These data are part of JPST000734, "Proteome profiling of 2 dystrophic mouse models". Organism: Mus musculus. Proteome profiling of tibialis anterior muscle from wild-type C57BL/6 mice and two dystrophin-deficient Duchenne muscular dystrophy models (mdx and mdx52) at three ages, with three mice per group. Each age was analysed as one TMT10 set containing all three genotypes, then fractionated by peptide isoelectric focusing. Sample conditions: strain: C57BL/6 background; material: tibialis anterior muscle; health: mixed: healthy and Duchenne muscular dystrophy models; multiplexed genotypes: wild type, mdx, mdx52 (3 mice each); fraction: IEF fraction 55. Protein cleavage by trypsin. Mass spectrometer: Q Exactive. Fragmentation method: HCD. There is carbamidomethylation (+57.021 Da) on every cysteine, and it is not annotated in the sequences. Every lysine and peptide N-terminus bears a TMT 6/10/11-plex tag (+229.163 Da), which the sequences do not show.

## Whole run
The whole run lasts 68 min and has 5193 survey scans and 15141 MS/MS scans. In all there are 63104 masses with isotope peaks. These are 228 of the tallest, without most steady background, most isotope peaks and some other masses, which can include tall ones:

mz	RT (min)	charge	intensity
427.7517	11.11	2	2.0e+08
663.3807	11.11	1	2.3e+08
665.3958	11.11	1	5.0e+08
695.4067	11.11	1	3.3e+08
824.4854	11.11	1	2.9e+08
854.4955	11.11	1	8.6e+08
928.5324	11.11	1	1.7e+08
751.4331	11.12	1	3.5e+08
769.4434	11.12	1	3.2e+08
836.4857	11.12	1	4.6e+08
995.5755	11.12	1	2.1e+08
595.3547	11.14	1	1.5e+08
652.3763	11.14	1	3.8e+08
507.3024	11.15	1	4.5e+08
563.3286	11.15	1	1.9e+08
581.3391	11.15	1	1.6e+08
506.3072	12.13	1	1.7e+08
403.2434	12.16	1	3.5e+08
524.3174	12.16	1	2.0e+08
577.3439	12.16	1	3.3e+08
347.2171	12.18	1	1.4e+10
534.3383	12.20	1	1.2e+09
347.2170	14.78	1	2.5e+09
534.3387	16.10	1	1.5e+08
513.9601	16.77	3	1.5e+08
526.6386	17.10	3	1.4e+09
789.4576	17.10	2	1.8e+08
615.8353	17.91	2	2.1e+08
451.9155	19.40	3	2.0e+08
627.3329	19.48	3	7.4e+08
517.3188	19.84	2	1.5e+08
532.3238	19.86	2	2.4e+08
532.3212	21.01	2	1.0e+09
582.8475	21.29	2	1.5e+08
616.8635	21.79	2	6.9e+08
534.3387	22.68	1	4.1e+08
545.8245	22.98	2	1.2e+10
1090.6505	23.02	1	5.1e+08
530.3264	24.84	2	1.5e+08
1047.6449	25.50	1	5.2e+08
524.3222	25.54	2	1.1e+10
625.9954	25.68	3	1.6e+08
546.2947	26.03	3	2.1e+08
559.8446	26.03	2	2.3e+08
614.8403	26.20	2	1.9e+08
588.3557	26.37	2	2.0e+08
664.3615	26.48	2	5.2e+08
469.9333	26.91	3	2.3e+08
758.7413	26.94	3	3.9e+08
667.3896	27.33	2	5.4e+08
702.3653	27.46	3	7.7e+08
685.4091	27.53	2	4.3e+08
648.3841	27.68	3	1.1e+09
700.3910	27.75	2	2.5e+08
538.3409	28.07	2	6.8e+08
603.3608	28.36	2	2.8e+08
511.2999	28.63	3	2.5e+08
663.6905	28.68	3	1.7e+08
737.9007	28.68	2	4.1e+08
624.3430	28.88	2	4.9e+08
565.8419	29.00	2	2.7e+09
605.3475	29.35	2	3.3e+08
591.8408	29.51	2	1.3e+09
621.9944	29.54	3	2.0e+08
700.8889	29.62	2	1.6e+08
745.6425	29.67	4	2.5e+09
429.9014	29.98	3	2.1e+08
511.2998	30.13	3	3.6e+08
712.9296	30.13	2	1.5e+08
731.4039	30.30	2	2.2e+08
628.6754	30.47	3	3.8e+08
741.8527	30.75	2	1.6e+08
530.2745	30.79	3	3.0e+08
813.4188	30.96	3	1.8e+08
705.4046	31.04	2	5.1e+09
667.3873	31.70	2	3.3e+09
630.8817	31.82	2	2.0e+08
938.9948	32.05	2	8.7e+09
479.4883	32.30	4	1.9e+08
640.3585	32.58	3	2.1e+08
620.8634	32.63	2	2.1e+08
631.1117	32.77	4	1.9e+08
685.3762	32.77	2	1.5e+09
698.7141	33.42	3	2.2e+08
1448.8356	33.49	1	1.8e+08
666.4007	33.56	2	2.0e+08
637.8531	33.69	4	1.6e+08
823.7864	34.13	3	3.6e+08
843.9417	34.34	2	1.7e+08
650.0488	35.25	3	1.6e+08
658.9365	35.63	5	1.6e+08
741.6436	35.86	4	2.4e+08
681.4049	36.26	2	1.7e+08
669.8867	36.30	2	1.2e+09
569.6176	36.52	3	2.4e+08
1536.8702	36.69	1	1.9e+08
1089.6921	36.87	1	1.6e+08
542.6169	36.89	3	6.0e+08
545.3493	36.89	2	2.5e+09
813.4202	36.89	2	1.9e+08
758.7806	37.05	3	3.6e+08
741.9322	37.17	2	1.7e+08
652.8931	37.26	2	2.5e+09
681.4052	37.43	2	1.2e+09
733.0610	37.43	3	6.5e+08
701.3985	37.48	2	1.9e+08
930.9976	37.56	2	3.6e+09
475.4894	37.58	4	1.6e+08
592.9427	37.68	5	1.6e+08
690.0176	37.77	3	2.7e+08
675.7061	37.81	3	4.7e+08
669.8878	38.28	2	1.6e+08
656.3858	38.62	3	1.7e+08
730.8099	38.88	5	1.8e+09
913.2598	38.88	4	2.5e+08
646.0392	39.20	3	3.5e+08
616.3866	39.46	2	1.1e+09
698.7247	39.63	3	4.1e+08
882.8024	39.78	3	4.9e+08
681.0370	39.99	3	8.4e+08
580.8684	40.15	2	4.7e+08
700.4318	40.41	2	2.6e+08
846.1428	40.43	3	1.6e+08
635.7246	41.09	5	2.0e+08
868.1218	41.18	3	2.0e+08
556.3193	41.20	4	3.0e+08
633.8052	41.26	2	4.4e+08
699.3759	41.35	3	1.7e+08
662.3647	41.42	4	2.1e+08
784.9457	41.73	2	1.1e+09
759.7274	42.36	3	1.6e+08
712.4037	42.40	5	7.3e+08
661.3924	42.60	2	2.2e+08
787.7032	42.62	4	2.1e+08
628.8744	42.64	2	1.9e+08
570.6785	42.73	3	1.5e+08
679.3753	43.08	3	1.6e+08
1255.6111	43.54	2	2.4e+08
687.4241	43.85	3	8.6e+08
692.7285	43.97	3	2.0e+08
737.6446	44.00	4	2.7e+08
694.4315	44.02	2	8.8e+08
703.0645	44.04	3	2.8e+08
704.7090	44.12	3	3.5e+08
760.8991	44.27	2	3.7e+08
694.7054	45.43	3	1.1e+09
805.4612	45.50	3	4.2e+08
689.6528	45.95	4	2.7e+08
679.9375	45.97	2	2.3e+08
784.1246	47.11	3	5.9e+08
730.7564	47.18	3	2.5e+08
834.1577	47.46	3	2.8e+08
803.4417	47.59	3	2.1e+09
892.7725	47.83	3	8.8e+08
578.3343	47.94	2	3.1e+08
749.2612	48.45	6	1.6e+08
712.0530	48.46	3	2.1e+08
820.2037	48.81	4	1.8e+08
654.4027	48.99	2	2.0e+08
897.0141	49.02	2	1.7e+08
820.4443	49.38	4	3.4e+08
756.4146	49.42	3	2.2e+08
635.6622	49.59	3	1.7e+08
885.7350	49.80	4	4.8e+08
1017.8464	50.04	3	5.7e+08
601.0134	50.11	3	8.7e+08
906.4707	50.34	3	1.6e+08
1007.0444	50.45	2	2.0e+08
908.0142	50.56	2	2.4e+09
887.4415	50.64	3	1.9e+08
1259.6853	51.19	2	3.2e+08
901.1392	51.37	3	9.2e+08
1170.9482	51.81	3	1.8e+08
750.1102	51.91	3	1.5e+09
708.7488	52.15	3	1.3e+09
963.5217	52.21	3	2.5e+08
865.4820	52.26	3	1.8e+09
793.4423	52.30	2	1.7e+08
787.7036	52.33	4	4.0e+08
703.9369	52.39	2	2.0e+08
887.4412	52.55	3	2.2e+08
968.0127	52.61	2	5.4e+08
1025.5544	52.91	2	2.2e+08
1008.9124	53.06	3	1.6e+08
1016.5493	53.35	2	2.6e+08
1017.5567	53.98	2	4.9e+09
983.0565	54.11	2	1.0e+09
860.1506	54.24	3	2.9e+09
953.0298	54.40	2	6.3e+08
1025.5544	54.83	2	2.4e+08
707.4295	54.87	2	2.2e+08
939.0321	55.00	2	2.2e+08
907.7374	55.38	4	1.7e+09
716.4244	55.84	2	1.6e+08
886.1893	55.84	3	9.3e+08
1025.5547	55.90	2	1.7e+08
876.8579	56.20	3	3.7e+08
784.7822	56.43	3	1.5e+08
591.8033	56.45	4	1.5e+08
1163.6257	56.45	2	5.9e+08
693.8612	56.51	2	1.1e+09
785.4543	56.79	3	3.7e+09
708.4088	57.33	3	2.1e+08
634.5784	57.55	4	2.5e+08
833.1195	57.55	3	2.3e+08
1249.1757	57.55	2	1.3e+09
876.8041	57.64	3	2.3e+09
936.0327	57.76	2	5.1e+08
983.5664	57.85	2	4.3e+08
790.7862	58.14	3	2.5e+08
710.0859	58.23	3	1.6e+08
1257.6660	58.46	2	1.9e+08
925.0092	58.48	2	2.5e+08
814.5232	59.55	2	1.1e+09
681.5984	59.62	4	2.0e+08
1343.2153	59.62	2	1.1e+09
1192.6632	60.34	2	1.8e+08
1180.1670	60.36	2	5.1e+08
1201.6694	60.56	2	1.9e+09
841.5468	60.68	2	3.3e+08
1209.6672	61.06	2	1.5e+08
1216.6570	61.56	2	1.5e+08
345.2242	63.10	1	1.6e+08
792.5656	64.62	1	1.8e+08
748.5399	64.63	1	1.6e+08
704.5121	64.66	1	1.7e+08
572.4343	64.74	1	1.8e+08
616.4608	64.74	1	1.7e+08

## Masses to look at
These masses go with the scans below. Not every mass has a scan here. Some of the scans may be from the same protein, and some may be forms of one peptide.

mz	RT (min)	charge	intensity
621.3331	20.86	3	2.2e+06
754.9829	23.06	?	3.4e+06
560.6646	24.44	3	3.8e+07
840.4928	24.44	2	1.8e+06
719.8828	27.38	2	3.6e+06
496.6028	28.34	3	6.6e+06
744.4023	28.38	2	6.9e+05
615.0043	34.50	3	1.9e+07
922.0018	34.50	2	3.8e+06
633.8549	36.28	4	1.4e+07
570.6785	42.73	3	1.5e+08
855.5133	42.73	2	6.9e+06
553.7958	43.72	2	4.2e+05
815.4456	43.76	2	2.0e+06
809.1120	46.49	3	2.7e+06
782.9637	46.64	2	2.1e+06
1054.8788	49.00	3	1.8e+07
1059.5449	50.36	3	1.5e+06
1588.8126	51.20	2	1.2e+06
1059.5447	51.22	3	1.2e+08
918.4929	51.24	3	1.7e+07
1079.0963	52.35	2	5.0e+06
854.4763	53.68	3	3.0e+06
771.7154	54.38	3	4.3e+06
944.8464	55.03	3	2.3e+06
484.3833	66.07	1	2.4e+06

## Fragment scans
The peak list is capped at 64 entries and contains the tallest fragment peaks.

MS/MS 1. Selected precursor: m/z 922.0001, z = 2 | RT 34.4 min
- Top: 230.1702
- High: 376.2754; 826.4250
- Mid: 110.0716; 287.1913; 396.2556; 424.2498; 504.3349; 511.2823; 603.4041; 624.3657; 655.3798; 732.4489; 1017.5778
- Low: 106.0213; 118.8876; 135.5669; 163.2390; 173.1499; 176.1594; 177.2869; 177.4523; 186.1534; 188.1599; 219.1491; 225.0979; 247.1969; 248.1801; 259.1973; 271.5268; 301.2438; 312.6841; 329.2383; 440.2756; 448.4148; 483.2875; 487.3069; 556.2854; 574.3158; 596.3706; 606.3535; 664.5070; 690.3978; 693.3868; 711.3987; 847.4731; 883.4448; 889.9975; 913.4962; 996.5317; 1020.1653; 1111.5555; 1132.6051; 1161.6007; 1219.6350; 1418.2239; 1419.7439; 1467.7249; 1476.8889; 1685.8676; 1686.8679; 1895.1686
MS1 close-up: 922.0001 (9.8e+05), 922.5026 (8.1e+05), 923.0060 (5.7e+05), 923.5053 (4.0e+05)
Fragment matches: imm. H at 110.0716, internal-HS at 225.0979, tag ion at 230.1702, a_1 at 259.1973, b_1 at 287.1913, y_1 at 376.2754, a_2 at 396.2556, b_2 at 424.2498, a_3 at 483.2875, y_2-NH3 at 487.3069, y_2 at 504.3349, b_3 at 511.2823, b_9(2+) at 556.2854, a_4 at 596.3706, y_3 at 603.4041, b_4-H2O at 606.3535, b_4 at 624.3657, b_5-H2O at 693.3868, b_5 at 711.3987, y_4 at 732.4489, b_6 at 826.4250, y_5 at 847.4731, b_7 at 883.4448, precursor-NH3(2+) at 913.4962, b_8 at 996.5317, y_7 at 1017.5778, b_9 at 1111.5555, y_8 at 1132.6051, y_9 at 1219.6350, y_11 at 1419.7439, b_12 at 1467.7249
Ranked matches:
1. GHSLSDGLDEVQK (prob. 99%)
Protein: Metaxin-2 (Mtx2, O88441)

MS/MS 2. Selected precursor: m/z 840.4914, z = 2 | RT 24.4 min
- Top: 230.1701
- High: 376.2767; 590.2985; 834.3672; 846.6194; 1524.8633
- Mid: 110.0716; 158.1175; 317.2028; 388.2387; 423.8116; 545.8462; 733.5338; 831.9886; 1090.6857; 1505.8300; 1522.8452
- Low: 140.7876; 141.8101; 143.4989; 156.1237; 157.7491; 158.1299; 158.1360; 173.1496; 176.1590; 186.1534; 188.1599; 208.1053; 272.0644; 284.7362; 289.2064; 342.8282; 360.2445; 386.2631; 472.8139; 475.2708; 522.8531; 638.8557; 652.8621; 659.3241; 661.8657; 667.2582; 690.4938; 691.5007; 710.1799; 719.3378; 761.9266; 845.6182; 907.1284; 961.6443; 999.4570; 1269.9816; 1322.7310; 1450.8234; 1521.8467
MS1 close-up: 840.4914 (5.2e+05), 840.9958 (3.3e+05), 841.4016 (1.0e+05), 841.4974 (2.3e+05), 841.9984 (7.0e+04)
Fragment matches: tag ion at 230.1701, a_1 at 289.2064, b_1 at 317.2028, a_2 at 360.2445, y_1 at 376.2767, b_2 at 388.2387, y_4-NH3(2+) at 472.8139, b_3 at 475.2708, y_5(2+) at 545.8462, b_4 at 590.2985, b_8(2+) at 652.8621, b_5 at 719.3378, y_2 at 733.5338, b_6 at 834.3672, y_3 at 846.6194, y_4 at 961.6443, y_5 at 1090.6857
Ranked matches:
1. SASDEDLKK (prob. 99%)
Protein: DnaJ homolog subfamily B member 12 (Dnajb12, Q9QYI4)

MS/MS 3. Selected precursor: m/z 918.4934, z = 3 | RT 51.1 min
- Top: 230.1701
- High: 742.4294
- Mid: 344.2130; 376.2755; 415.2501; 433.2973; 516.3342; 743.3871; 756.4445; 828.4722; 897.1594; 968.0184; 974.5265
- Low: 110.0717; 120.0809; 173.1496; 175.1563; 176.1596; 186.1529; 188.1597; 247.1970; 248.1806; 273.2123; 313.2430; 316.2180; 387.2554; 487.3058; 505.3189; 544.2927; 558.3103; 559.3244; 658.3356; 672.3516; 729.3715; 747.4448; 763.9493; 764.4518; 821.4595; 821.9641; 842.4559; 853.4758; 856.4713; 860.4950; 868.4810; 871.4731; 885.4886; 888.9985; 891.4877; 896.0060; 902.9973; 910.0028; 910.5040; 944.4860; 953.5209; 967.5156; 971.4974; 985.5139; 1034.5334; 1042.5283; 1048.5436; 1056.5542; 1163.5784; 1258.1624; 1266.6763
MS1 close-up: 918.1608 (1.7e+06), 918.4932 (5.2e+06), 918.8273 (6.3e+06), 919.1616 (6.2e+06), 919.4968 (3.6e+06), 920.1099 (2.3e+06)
Fragment matches: tag ion at 230.1701, a_1 at 316.2180, b_1 at 344.2130, y_1 at 376.2755, a_2 at 387.2554, b_2 at 415.2501, y_2 at 433.2973, y_3-CH4SO at 516.3342, b_3 at 544.2927, b_4 at 658.3356, b_5 at 729.3715, y_5-CH4SO at 742.4294, b_10(2+) at 763.9493, b_10(2+) 13C at 764.4518, b_11(2+) at 828.4722, b_6 at 842.4559, y_6-CH4SO at 871.4731, precursor-CH4SO(3+) at 897.1594, b_12(2+) at 910.0028, b_12(2+) 13C at 910.5040, b_13(2+) at 974.5265, b_7 at 985.5139, y_7-CH4SO at 1034.5334, b_8 at 1056.5542, y_8-CH4SO at 1163.5784
Ranked matches:
1. NAENAIE(+14.02)ALKEYEPEM(+15.99)GK (prob. 35%)
2. NAE(+14.02)NAIEALKEYEPEM(+15.99)GK (prob. 25%)
3. NAENAIEALKE(+14.02)YEPEM(+15.99)GK (prob. 10%)
4. NAENAIEALKEYEPE(+14.02)M(+15.99)GK (prob. 5%)
5. none of these (prob. 25%)
The doubt is over which residue is modified.
Protein: Sarcoplasmic/endoplasmic reticulum calcium ATPase 1 (Atp2a1, Q8R429) (or a close relative), if the peptide is right

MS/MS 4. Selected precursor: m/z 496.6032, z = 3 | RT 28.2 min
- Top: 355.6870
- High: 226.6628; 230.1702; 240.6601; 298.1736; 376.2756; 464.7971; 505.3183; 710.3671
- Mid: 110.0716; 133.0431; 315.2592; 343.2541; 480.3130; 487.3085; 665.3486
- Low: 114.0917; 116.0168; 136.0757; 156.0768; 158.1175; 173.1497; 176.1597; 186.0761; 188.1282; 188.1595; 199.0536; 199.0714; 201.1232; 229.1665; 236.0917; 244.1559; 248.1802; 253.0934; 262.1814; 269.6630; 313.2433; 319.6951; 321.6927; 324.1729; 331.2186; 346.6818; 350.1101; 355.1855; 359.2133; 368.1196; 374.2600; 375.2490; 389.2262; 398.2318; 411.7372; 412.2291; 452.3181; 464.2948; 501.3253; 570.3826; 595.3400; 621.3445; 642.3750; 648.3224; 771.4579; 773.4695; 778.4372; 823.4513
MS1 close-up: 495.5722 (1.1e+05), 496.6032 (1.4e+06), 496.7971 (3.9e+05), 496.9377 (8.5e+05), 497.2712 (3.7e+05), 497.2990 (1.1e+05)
Fragment matches: imm. H at 110.0716, imm. C(cam) at 133.0431, tag ion at 230.1702, b_2(2+) at 240.6601, y_2-H2O(2+) at 244.1559, internal-HD at 253.0934, b_3(2+) at 298.1736, a_1 at 315.2592, y_3-H2O(2+) at 324.1729, b_1 at 343.2541, b_4-H2O(2+) at 346.6818, b_4(2+) at 355.6870, internal-HDD at 368.1196, y_1 at 376.2756, b_5(2+) at 412.2291, a_2 at 452.3181, b_2 at 480.3130, y_2-H2O at 487.3085, y_2 at 505.3183, b_3 at 595.3400, y_3-NH3 at 648.3224, y_3 at 665.3486, b_4 at 710.3671, y_4 at 778.4372, b_5 at 823.4513
Ranked matches:
1. LHDDLCEK (prob. 99%)
Protein: Leucine-rich repeat-containing protein 47 (Lrrc47, Q505F5)

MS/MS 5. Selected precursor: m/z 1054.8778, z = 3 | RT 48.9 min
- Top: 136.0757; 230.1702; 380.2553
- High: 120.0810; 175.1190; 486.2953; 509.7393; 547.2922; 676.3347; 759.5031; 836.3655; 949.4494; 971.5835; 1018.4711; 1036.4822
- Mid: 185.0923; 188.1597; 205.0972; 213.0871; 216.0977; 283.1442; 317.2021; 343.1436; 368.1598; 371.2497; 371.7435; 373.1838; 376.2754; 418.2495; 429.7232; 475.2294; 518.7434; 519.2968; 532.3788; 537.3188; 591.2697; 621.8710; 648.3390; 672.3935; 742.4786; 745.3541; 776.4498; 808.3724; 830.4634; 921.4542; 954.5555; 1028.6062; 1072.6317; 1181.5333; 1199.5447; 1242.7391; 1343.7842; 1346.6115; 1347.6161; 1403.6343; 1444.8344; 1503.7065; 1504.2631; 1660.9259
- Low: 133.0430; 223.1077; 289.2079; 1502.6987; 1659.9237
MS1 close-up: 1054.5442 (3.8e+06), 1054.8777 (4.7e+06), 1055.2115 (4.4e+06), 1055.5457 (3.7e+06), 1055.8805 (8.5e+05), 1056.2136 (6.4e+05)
Fragment matches: imm. F at 120.0810, imm. C(cam) at 133.0430, imm. Y at 136.0757, y_1 at 175.1190, internal-PD-CO at 185.0923, internal-FG at 205.0972, internal-PD at 213.0871, tag ion at 230.1702, a_1 at 289.2079, b_1 at 317.2021, internal-YFG at 368.1598, y_4-NH3(2+) at 371.7435, y_4(2+) at 380.2553, b_2 at 418.2495, y_6(2+) at 486.2953, a_3 at 519.2968, y_2 at 532.3788, b_3 at 547.2922, y_9(2+) at 621.8710, a_4 at 648.3390, y_10(2+) at 672.3935, b_4 at 676.3347, y_4-NH3 at 742.4786, y_4 at 759.5031, a_5 at 808.3724, b_5 at 836.3655, a_6 at 921.4542, b_6 at 949.4494, y_6-NH3 at 954.5555, y_6 at 971.5835, b_7-H2O at 1018.4711, b_7 at 1036.4822, y_7 at 1072.6317, b_8-H2O at 1181.5333, b_8 at 1199.5447, y_9 at 1242.7391, y_10 at 1343.7842, b_9 at 1346.6115, b_9 13C at 1347.6161, b_10 at 1403.6343, y_11 at 1444.8344, b_11 at 1502.6987, b_11 13C at 1503.7065
Ranked matches:
1. STEECLSYFGVSETTGLTPDQVKR (prob. 99%)
Protein: Sarcoplasmic/endoplasmic reticulum calcium ATPase 1 (Atp2a1, Q8R429)

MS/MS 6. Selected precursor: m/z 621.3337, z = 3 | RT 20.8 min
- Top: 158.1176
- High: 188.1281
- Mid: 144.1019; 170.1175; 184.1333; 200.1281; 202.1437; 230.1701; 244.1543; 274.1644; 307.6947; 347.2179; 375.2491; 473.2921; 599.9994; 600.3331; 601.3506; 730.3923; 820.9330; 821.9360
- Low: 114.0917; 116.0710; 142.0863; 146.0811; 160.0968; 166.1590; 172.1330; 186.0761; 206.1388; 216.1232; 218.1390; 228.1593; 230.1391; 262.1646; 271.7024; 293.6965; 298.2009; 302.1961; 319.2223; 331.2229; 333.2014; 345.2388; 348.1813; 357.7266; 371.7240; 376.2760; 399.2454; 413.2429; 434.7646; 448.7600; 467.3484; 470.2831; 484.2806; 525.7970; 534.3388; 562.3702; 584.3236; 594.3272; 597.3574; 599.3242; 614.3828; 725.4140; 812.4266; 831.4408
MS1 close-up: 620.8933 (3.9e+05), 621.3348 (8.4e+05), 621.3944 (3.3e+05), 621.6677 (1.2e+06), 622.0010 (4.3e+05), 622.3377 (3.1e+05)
Fragment matches: tag ion at 230.1701, b_3(2+) at 307.6947, b_4(2+) at 371.7240, y_1 at 376.2760, y_2 at 473.2921, y_3-NH3 at 584.3236, b_3-NH3 at 597.3574, precursor-CH4SO(3+) at 599.9994, precursor-CH4SO(3+) 13C at 600.3331, y_3 at 601.3506, b_3 at 614.3828, b_4-NH3 at 725.4140, y_4 at 730.3923, y_5 at 831.4408
Ranked matches:
1. IRDQM(+15.99)AATEQD(-18.01)K (prob. 90%)
Protein: Sarcoplasmic/endoplasmic reticulum calcium ATPase 1 (Atp2a1, Q8R429)

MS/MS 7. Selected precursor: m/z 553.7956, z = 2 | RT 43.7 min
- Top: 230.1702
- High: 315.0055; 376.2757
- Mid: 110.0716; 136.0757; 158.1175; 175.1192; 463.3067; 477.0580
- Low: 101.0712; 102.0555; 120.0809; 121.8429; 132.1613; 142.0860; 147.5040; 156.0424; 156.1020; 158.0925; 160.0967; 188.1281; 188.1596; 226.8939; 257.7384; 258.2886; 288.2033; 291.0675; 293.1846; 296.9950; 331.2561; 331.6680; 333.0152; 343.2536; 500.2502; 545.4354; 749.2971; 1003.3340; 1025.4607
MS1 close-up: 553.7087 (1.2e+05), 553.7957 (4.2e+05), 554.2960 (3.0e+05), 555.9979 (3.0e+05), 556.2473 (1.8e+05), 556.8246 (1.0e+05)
Fragment matches: none
Ranked matches: none found

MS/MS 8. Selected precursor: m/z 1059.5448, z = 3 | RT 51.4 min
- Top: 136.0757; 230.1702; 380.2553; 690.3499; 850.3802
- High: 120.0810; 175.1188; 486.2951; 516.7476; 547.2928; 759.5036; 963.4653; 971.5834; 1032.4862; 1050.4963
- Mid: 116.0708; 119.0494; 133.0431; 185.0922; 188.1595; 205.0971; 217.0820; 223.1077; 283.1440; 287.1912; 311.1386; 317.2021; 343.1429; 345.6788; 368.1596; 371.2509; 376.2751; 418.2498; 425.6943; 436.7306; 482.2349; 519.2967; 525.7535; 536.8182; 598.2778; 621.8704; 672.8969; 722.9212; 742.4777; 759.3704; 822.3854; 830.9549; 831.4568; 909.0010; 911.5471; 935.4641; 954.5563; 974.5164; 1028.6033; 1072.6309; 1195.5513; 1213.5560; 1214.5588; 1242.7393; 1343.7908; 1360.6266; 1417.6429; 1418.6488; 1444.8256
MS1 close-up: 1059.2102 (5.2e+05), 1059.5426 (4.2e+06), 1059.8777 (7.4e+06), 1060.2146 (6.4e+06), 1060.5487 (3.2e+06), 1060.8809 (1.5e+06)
Compared with scan 5, this peptide measures about 14.00 Da heavier. The peaks in common include that scan's y_4(2+), y_6, y_6(2+), y_7, y_9, y_9(2+), y_10 and y_11. Moved by the same mass: that scan's b_4 to 690.3499, b_5 to 850.3802, b_6 to 963.4653, b_7 to 1050.4963, b_8 to 1213.5560.
Fragment matches: imm. F at 120.0810, imm. C(cam) at 133.0431, imm. Y at 136.0757, y_1 at 175.1188, internal-FG at 205.0971, internal-SE at 217.0820, tag ion at 230.1702, internal-YF-CO at 283.1440, internal-YF at 311.1386, b_1 at 317.2021, internal-YFG at 368.1596, y_4(2+) at 380.2553, b_2 at 418.2498, y_6(2+) at 486.2951, a_3 at 519.2967, y_7(2+) at 536.8182, b_3 at 547.2928, y_9(2+) at 621.8704, b_4 at 690.3499, y_11(2+) at 722.9212, y_4-NH3 at 742.4777, y_4 at 759.5036, a_5 at 822.3854, y_13(2+) at 830.9549, y_13(2+) 13C at 831.4568, b_5 at 850.3802, y_15(2+) at 909.0010, a_6 at 935.4641, y_6-NH3 at 954.5563, b_6 at 963.4653, y_6 at 971.5834, b_7-H2O at 1032.4862, b_7 at 1050.4963, y_7 at 1072.6309, b_8-H2O at 1195.5513, b_8 at 1213.5560, b_8 13C at 1214.5588, y_9 at 1242.7393, y_10 at 1343.7908, b_9 at 1360.6266, b_10 at 1417.6429, b_10 13C at 1418.6488, y_11 at 1444.8256
Ranked matches:
1. STEE(+14.02)CLSYFGVSETTGLTPDQVKR (prob. 90%)
Protein: Sarcoplasmic/endoplasmic reticulum calcium ATPase 1 (Atp2a1, Q8R429)

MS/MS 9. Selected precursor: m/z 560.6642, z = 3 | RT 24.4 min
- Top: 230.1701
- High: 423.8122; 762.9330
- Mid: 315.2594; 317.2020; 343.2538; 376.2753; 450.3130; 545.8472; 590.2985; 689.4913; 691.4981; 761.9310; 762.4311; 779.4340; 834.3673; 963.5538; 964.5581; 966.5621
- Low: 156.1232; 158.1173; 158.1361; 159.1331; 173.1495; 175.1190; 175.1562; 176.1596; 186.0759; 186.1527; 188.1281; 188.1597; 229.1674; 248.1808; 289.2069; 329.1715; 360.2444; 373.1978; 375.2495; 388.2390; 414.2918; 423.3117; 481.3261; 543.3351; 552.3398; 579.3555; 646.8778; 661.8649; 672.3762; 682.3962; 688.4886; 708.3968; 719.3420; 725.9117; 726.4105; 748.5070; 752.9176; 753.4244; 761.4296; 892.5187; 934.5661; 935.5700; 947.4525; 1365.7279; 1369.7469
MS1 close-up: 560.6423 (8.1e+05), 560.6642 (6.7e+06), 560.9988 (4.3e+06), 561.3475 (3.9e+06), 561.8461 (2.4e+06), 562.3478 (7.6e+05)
The same neutral mass as scan 2, in a different charge state and at about the same time. Shared peaks include scan 2's b_1, b_2, b_4, b_5, b_6, y_1 and y_5(2+).
Fragment matches: tag ion at 230.1701, a_1 at 289.2069, b_1 at 317.2020, a_2 at 360.2444, y_1 at 376.2753, b_2 at 388.2390, y_3(2+) at 423.8122, y_4(2+) at 481.3261, y_5(2+) at 545.8472, b_4 at 590.2985, y_7(2+) at 646.8778, y_8(2+) at 682.3962, b_5 at 719.3420, b_6 at 834.3673, b_7 at 947.4525
Ranked matches:
1. SASDEDLKK (prob. 99%)
Protein: DnaJ homolog subfamily B member 12 (Dnajb12, Q9QYI4)

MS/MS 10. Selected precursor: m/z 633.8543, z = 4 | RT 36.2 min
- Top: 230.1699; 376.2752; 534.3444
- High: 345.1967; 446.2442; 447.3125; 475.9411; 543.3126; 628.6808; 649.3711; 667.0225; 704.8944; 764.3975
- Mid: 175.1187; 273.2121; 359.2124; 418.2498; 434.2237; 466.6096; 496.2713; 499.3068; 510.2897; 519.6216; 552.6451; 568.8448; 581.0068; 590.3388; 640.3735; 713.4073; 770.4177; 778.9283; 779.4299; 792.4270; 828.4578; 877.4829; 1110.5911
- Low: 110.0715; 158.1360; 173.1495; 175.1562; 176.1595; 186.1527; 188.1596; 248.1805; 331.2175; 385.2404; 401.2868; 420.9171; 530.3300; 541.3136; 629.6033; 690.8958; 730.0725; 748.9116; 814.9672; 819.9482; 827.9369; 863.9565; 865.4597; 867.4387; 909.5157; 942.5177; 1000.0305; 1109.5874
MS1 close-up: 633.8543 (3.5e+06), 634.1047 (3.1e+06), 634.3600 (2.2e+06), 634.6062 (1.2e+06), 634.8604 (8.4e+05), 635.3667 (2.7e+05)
Fragment matches: tag ion at 230.1699, b_1 at 345.1967, y_1 at 376.2752, b_6(3+) at 385.2404, a_2 at 418.2498, b_2 at 446.2442, y_2 at 447.3125, b_8(3+) at 475.9411, b_5(2+) at 499.3068, b_9(3+) at 519.6216, y_3 at 534.3444, b_10(3+) at 552.6451, b_6-NH3(2+) at 568.8448, b_11(3+) at 590.3388, b_12(3+) at 628.6808, precursor-NH3(4+) at 629.6033, b_7-NH3(2+) at 640.3735, y_4 at 649.3711, b_13(3+) at 667.0225, b_8-NH3(2+) at 704.8944, b_8(2+) at 713.4073, y_15(3+) at 730.0725, y_5 at 764.3975, b_9-NH3(2+) at 770.4177, b_9(2+) at 778.9283, b_9(2+) 13C at 779.4299, b_10-NH3(2+) at 819.9482, b_10(2+) at 828.4578, y_6 at 877.4829, b_12(2+) at 942.5177, b_13(2+) at 1000.0305
Ranked matches:
1. DTPPKRE(+14.02)EMVLDDSAK (prob. 40%)
2. DTPPKREE(+14.02)MVLDDSAK (prob. 40%)
3. none of these (prob. 20%)
The doubt is over which residue is modified.
Protein: Sarcoplasmic/endoplasmic reticulum calcium ATPase 1 (Atp2a1, Q8R429)

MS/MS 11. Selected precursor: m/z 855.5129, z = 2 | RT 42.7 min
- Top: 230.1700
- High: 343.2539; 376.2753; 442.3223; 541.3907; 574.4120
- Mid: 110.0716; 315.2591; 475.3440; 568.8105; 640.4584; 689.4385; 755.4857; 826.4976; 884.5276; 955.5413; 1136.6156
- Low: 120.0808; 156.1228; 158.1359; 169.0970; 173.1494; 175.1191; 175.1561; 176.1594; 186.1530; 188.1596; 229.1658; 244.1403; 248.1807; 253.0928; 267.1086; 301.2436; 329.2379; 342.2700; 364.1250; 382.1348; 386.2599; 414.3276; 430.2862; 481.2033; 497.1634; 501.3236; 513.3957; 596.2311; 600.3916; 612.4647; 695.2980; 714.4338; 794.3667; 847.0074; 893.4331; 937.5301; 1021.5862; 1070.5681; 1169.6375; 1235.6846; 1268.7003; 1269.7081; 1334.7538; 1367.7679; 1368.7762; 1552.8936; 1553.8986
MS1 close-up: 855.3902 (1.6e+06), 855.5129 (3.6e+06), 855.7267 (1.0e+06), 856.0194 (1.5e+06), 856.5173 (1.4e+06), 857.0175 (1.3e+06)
Fragment matches: imm. H at 110.0716, tag ion at 230.1700, internal-HD at 253.0928, internal-EH at 267.1086, a_1 at 315.2591, b_1 at 343.2539, internal-DEH-H2O at 364.1250, y_1 at 376.2753, internal-DEH at 382.1348, a_2 at 414.3276, b_2 at 442.3223, y_2 at 475.3440, internal-VDEH at 481.2033, internal-DEHD at 497.1634, a_3 at 513.3957, b_3 at 541.3907, b_8(2+) at 568.8105, y_3 at 574.4120, a_4 at 612.4647, b_4 at 640.4584, y_4 at 689.4385, b_5 at 755.4857, y_5 at 826.4976, precursor-NH3(2+) at 847.0074, b_6 at 884.5276, y_6-H2O at 937.5301, y_6 at 955.5413, b_7 at 1021.5862, y_7 at 1070.5681, b_8 at 1136.6156, y_8 at 1169.6375, b_9 at 1235.6846, y_9 at 1268.7003, y_9 13C at 1269.7081, b_10 at 1334.7538, y_10 at 1367.7679, y_10 13C at 1368.7762
Ranked matches:
1. LVVVDEHDVVK (prob. 99%)
Protein: 5'-AMP-activated protein kinase subunit gamma-1 (Prkag1, O54950)

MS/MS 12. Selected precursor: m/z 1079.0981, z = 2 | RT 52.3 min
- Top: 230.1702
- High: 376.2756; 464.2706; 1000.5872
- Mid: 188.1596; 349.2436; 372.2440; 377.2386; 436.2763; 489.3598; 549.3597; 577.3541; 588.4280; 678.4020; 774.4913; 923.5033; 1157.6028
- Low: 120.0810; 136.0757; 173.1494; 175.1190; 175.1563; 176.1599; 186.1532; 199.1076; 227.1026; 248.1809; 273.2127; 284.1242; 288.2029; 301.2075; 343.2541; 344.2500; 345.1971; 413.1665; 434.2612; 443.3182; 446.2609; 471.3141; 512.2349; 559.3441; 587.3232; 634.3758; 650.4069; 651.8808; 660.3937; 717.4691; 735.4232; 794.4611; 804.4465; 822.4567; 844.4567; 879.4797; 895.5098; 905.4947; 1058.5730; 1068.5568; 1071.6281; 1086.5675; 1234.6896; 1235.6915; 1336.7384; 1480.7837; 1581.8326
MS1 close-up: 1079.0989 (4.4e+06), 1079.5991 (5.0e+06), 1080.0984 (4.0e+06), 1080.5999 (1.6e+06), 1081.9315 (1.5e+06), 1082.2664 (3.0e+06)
Fragment matches: imm. F at 120.0810, imm. Y at 136.0757, internal-PE-CO at 199.1076, internal-PE at 227.1026, tag ion at 230.1702, internal-PEG at 284.1242, a_1 at 349.2436, y_1 at 376.2756, b_1 at 377.2386, internal-PEGE at 413.1665, a_2 at 436.2763, b_2-H2O at 446.2609, b_2 at 464.2706, y_2 at 489.3598, internal-PEGEV at 512.2349, a_3 at 549.3597, b_3-H2O at 559.3441, b_3 at 577.3541, y_3 at 588.4280, a_4 at 650.4069, b_4-H2O at 660.3937, b_4 at 678.4020, y_4 at 717.4691, b_5 at 735.4232, y_5 at 774.4913, a_6 at 794.4611, b_6-H2O at 804.4465, b_6 at 822.4567, a_7 at 895.5098, b_7-H2O at 905.4947, b_7 at 923.5033, y_7 at 1000.5872, a_8 at 1058.5730, b_8-H2O at 1068.5568, y_8 at 1071.6281, b_8 at 1086.5675, b_9 at 1157.6028, y_9 at 1234.6896, y_9 13C at 1235.6915
Ranked matches:
1. FSITGSTYAPEGEVLK (prob. 99%)
Protein: Sarcoplasmic/endoplasmic reticulum calcium ATPase 1 (Atp2a1, Q8R429)

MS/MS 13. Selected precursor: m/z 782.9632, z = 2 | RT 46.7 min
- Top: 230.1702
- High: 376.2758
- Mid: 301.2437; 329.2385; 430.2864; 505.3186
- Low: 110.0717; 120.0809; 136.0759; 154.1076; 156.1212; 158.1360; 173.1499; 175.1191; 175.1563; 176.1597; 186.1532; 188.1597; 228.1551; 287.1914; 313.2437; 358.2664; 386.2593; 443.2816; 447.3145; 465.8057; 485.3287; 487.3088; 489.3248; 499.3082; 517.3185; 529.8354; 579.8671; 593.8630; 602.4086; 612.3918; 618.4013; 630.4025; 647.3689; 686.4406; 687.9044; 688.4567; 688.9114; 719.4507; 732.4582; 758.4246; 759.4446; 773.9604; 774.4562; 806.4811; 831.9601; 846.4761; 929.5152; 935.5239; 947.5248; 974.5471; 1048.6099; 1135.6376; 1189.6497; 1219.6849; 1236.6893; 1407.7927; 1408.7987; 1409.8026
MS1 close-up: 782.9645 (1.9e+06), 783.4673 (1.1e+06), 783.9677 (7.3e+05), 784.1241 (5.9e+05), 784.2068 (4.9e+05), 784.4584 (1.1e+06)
Fragment matches: tag ion at 230.1702, a_1 at 301.2437, b_1 at 329.2385, y_1-H2O at 358.2664, y_1 at 376.2758, b_2 at 430.2864, y_2-H2O at 487.3088, a_3 at 489.3248, b_3-H2O at 499.3082, y_2 at 505.3186, b_3 at 517.3185, a_4 at 602.4086, b_4-H2O at 612.3918, y_3 at 618.4013, b_4 at 630.4025, y_4 at 719.4507, b_5 at 759.4446, precursor-H2O(2+) at 773.9604, precursor-NH3(2+) at 774.4562, y_5 at 806.4811, b_6 at 846.4761, b_7-H2O at 929.5152, y_6 at 935.5239, b_7 at 947.5248, y_7 at 1048.6099, y_8 at 1135.6376, b_9 at 1189.6497, y_9 at 1236.6893
Ranked matches:
1. VTSLESTLEK (prob. 99%)
Protein: Macrophage galactose N-acetyl-galactosamine specific lectin 2 (Mgl2, A9XX86)

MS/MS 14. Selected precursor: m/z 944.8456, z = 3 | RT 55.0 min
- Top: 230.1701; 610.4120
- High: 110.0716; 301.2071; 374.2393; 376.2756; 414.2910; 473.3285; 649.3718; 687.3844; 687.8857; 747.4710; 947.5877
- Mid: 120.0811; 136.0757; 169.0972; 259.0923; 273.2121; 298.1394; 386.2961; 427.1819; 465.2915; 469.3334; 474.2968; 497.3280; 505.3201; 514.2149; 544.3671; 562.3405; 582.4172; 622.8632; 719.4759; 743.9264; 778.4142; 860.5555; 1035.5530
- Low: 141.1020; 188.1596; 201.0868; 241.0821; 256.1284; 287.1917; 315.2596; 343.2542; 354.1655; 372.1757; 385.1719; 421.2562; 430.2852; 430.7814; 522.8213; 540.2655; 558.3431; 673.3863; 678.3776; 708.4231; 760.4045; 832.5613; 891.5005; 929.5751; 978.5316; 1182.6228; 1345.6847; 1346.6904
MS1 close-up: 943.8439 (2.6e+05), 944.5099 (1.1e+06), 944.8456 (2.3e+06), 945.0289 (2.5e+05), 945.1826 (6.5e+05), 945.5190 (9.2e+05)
Fragment matches: imm. H at 110.0716, imm. F at 120.0811, imm. Y at 136.0757, internal-PA-CO at 141.1020, internal-PA at 169.0972, internal-AE at 201.0868, tag ion at 230.1701, internal-EE-H2O at 241.0821, internal-SPA at 256.1284, internal-EE at 259.0923, b_1 at 287.1917, internal-PAE at 298.1394, internal-EEL-H2O at 354.1655, internal-EEL at 372.1757, b_5(2+) at 374.2393, y_1 at 376.2756, internal-SPAE at 385.1719, internal-PAEE at 427.1819, b_6(2+) at 430.7814, b_7-H2O(2+) at 465.2915, a_3 at 469.3334, b_7(2+) at 474.2968, b_3 at 497.3280, y_2 at 505.3201, b_8(2+) at 522.8213, internal-PAEEL at 540.2655, b_9(2+) at 558.3431, y_3 at 562.3405, a_4 at 582.4172, b_4 at 610.4120, b_10(2+) at 622.8632, y_4 at 649.3718, b_11-H2O(2+) at 678.3776, b_11(2+) at 687.3844, b_11(2+) 13C at 687.8857, a_5 at 719.4759, b_12(2+) at 743.9264, b_5 at 747.4710, y_5-H2O at 760.4045, y_5 at 778.4142, a_6 at 832.5613, b_6 at 860.5555, y_6 at 891.5005, b_7-H2O at 929.5751, b_7 at 947.5877, y_7 at 978.5316, y_8 at 1035.5530, y_9 at 1182.6228, y_10 at 1345.6847, y_10 13C at 1346.6904
Ranked matches:
1. GPLLHISPAEELYFGSIESGEK at M+1 (prob. 99%)
Protein: Motile sperm domain-containing protein 2 (Mospd2, Q9CWP6)

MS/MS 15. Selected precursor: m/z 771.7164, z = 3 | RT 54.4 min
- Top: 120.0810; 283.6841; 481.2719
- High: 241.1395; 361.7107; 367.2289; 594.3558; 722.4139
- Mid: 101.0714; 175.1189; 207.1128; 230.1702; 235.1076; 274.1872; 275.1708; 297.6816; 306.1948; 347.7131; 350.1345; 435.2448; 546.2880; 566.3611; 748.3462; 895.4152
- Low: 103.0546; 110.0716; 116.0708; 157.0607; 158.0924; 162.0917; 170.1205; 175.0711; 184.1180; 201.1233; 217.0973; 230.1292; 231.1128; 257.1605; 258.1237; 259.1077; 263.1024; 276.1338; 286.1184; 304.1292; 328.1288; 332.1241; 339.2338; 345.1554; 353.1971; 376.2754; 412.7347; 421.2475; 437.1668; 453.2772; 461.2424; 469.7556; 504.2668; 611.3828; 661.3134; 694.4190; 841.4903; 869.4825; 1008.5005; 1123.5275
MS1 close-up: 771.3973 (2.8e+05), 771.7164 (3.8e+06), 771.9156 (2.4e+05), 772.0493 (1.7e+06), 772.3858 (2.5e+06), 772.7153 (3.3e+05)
Fragment matches: imm. Q at 101.0714, imm. H at 110.0716, imm. F at 120.0810, internal-SS-H2O at 157.0607, y_1-NH3 at 158.0924, internal-SS at 175.0711, y_1 at 175.1189, b_1(2+) at 184.1180, internal-FS-CO at 207.1128, internal-FS-H2O at 217.0973, tag ion at 230.1702, internal-FS at 235.1076, b_2(2+) at 241.1395, y_2-NH3 at 257.1605, internal-FD at 263.1024, y_2 at 274.1872, internal-QF at 276.1338, b_3(2+) at 297.6816, internal-SFD-H2O at 332.1241, a_1 at 339.2338, internal-SFD at 350.1345, b_4-NH3(2+) at 353.1971, b_4(2+) at 361.7107, b_1 at 367.2289, b_5(2+) at 435.2448, internal-SSFD at 437.1668, a_2 at 453.2772, b_6-H2O(2+) at 469.7556, b_2 at 481.2719, y_4 at 546.2880, a_3 at 566.3611, b_3 at 594.3558, y_5 at 661.3134, a_4 at 694.4190, b_4 at 722.4139, y_6 at 748.3462, a_5 at 841.4903, b_5 at 869.4825, y_7 at 895.4152, y_8 at 1008.5005, y_9 at 1123.5275
Ranked matches:
1. HNIQFSSFDIFSDE(+14.02)EVR (prob. 45%)
2. HNIQFSSFDIFSDEE(+14.02)VR (prob. 45%)
The doubt is over which residue is modified.
Protein: Glutaredoxin-3 (Glrx3, Q9CQM9)

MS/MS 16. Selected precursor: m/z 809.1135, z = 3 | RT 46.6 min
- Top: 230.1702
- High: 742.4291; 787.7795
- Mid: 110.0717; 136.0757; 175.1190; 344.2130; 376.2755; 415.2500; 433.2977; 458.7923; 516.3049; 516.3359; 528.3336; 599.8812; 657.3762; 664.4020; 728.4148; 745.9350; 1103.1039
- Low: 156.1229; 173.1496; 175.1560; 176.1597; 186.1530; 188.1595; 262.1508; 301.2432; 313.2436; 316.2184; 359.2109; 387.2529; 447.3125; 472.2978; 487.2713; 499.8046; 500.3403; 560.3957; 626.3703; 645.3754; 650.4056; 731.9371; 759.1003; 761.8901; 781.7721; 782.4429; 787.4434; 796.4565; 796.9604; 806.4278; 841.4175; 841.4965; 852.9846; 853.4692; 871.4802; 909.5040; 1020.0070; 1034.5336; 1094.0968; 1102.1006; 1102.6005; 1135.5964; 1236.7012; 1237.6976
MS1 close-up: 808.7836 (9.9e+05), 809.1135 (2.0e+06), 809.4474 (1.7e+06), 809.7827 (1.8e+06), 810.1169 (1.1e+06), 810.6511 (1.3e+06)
Fragment matches: imm. Y at 136.0757, tag ion at 230.1702, a_1 at 316.2184, b_1 at 344.2130, y_1 at 376.2755, a_2 at 387.2529, b_2 at 415.2500, y_2 at 433.2977, a_3 at 500.3403, y_3-CH4SO at 516.3359, b_3 at 528.3336, b_7(2+) at 599.8812, y_4-CH4SO at 645.3754, b_4 at 657.3762, b_8(2+) at 664.4020, b_5 at 728.4148, y_5-CH4SO at 742.4291, b_9(2+) at 745.9350, precursor-CH4SO(3+) at 787.7795, y_5 at 806.4278, b_6 at 841.4965, y_7-CH4SO at 1034.5336
Ranked matches:
1. NAIEALKEYEPEM(+15.99)GK (prob. 90%)
2. NAIEALKEYEP(+15.99)EMGK (prob. 10%)
The doubt is over which residue is modified.
Protein: Sarcoplasmic/endoplasmic reticulum calcium ATPase 1 (Atp2a1, Q8R429) (or a close relative)

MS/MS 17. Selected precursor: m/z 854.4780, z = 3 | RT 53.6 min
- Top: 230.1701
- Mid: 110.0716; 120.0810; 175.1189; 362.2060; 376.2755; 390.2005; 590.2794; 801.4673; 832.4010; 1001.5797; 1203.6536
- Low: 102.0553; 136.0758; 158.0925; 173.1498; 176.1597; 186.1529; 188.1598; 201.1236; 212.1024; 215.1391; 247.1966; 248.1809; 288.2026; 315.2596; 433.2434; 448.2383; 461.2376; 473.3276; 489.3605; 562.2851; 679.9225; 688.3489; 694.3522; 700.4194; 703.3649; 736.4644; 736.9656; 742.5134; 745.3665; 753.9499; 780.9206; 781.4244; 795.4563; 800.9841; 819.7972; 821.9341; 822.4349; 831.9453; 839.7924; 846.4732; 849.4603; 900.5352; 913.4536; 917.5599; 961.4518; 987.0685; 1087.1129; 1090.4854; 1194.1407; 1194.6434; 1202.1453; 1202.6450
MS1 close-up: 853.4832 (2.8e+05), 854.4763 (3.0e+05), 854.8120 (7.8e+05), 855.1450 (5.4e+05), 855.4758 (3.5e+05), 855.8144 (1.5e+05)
Fragment matches: imm. E at 102.0553, tag ion at 230.1701, a_1 at 362.2060, y_1 at 376.2755, b_1 at 390.2005, a_2 at 433.2434, b_2 at 461.2376, y_2 at 489.3605, a_3 at 562.2851, b_3 at 590.2794, y_8(2+) at 679.9225, y_4 at 700.4194, b_4 at 703.3649, y_9(2+) at 736.4644, b_9(2+) at 780.9206, b_9(2+) 13C at 781.4244, y_10(2+) at 800.9841, y_5 at 801.4673, b_10-H2O(2+) at 822.4349, b_5 at 832.4010, y_6 at 900.5352, b_6 at 961.4518, y_7 at 1001.5797, b_7 at 1090.4854
Ranked matches:
1. CAELEEELKTVTN(-17.03)NLK (prob. 35%)
2. CAELEEELKTVTNN(-17.03)LK (prob. 35%)
3. none of these (prob. 30%)
The doubt is over which residue is modified.
Protein: Tropomyosin alpha-1 chain (Tpm1, P58771), if the peptide is right

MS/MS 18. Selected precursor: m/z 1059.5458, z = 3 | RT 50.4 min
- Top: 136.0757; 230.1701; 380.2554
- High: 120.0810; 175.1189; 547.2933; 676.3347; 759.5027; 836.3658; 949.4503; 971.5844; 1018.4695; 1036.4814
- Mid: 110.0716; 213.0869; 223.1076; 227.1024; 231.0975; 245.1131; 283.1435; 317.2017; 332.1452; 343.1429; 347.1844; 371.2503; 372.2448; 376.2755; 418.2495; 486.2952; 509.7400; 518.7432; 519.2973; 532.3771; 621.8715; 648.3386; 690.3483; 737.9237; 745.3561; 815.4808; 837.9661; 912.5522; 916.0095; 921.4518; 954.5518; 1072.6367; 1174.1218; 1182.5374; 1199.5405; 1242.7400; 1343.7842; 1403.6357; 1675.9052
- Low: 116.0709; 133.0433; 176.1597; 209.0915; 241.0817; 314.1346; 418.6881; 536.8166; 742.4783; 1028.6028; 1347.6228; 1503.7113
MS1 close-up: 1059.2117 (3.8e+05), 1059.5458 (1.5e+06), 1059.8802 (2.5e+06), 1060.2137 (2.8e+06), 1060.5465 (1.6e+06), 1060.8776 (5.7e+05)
The same precursor as scan 8. A modification may sit on another residue here, which would move the fragments between the two sites. Recurring here: scan 8's y_4(2+), y_6, y_6(2+), y_7, y_7(2+), y_9, y_9(2+) and y_10.
Fragment matches: imm. F at 120.0810, imm. C(cam) at 133.0433, imm. Y at 136.0757, y_1 at 175.1189, internal-PD at 213.0869, internal-E(+14.02)T-H2O at 227.1024, tag ion at 230.1701, internal-TE at 231.0975, internal-E(+14.02)T at 245.1131, internal-TPD at 314.1346, b_1 at 317.2017, internal-SE(+14.02)T at 332.1452, y_4(2+) at 380.2554, b_2 at 418.2495, y_6(2+) at 486.2952, a_3 at 519.2973, y_2 at 532.3771, y_7(2+) at 536.8166, b_3 at 547.2933, y_9(2+) at 621.8715, a_4 at 648.3386, b_4 at 676.3347, y_4-NH3 at 742.4783, y_4 at 759.5027, b_5 at 836.3658, y_13(2+) at 837.9661, y_15(2+) at 916.0095, a_6 at 921.4518, b_6 at 949.4503, y_6-NH3 at 954.5518, y_6 at 971.5844, b_7-H2O at 1018.4695, b_7 at 1036.4814, y_7 at 1072.6367, b_8 at 1199.5405, y_9 at 1242.7400, y_10 at 1343.7842, b_10 at 1403.6357
Ranked matches:
1. STEECLSYFGVSE(+14.02)TTGLTPDQVKR (prob. 85%)
2. none of these (prob. 15%)
Protein: Sarcoplasmic/endoplasmic reticulum calcium ATPase 1 (Atp2a1, Q8R429)

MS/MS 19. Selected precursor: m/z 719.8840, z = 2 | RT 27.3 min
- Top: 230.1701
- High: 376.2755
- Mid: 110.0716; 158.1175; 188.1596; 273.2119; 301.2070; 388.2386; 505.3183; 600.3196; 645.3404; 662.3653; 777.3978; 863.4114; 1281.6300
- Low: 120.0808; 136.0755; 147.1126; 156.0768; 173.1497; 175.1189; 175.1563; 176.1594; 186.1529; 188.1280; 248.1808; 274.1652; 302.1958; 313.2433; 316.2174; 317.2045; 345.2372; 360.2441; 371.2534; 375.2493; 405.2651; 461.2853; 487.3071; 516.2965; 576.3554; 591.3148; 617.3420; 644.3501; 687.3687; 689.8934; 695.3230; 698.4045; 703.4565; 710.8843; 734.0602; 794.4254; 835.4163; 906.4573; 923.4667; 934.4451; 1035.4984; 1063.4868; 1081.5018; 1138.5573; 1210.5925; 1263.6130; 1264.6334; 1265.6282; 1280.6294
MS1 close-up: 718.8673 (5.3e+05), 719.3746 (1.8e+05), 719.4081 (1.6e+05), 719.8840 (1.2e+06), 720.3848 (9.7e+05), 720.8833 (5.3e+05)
Fragment matches: tag ion at 230.1701, a_1 at 273.2119, b_1 at 301.2070, a_2 at 360.2441, y_1 at 376.2755, b_2 at 388.2386, y_2-H2O at 487.3071, y_2 at 505.3183, b_3 at 516.2965, y_3 at 576.3554, a_4 at 617.3420, b_4 at 645.3404, y_4-NH3 at 777.3978, y_4 at 794.4254, a_5 at 835.4163, b_5 at 863.4114, a_6 at 906.4573, y_5 at 923.4667, b_6 at 934.4451, a_7 at 1035.4984, b_7 at 1063.4868, y_7 at 1138.5573
Ranked matches:
1. ASQEW(+31.99)AEK (prob. 90%)
Protein: Nuclear mitotic apparatus protein 1 (Numa1, E9Q7G0)

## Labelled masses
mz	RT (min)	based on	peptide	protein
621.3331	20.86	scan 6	IRDQM(+15.99)AATEQD(-18.01)K	Atp2a1
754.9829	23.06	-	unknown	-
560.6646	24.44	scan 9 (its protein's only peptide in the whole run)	SASDEDLKK	Dnajb12 (rests on one peptide)
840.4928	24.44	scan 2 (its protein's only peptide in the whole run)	SASDEDLKK	Dnajb12 (rests on one peptide)
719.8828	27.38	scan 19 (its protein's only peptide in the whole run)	ASQEW(+31.99)AEK	Numa1 (rests on one peptide)
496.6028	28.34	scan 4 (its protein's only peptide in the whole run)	LHDDLCEK	Lrrc47 (rests on one peptide)
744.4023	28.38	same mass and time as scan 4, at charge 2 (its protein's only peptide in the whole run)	LHDDLCEK	Lrrc47 (rests on one peptide)
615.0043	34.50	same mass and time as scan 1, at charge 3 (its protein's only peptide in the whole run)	GHSLSDGLDEVQK	Mtx2 (rests on one peptide)
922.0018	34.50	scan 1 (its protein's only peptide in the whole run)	GHSLSDGLDEVQK	Mtx2 (rests on one peptide)
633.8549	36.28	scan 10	DTPPKRE(+14.02)EMVLDDSAK (site uncertain)	Atp2a1
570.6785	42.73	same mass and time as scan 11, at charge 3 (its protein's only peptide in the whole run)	LVVVDEHDVVK	Prkag1 (rests on one peptide)
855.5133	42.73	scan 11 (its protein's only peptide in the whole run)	LVVVDEHDVVK	Prkag1 (rests on one peptide)
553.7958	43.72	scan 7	unknown	-
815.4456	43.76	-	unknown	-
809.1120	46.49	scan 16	NAIEALKEYEPEM(+15.99)GK (site uncertain)	Atp2a1 (or a close relative)
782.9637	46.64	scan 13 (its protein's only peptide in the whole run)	VTSLESTLEK	Mgl2 (rests on one peptide)
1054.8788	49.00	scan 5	STEECLSYFGVSETTGLTPDQVKR	Atp2a1
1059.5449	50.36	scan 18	STEECLSYFGVSE(+14.02)TTGLTPDQVKR	Atp2a1
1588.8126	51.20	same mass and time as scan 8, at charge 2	STEE(+14.02)CLSYFGVSETTGLTPDQVKR	Atp2a1
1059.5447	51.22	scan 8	STEE(+14.02)CLSYFGVSETTGLTPDQVKR	Atp2a1
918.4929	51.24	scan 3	NAENAIE(+14.02)ALKEYEPEM(+15.99)GK (only a guess)	Atp2a1 (or a close relative), if the peptide is right
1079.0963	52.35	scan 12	FSITGSTYAPEGEVLK	Atp2a1
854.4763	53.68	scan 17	CAELEEELKTVTN(-17.03)NLK (only a guess)	Tpm1, if the peptide is right
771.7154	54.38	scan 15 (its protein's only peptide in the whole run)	HNIQFSSFDIFSDE(+14.02)EVR (site uncertain)	Glrx3 (rests on one peptide)
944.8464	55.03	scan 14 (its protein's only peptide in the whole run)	GPLLHISPAEELYFGSIESGEK at M+1	Mospd2 (rests on one peptide)
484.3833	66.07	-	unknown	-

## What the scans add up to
- Scans 5, 6, 8, 10, 12, 16 and 18: 5 peptides of Sarcoplasmic/endoplasmic reticulum calcium ATPase 1 (Atp2a1, Q8R429). These scans cover residues 8-31, 114-128, 235-246, 382-397 and 568-583 of its 994 residues. 1 of the peptides could also come from a close relative. Scan 3 may belong here too.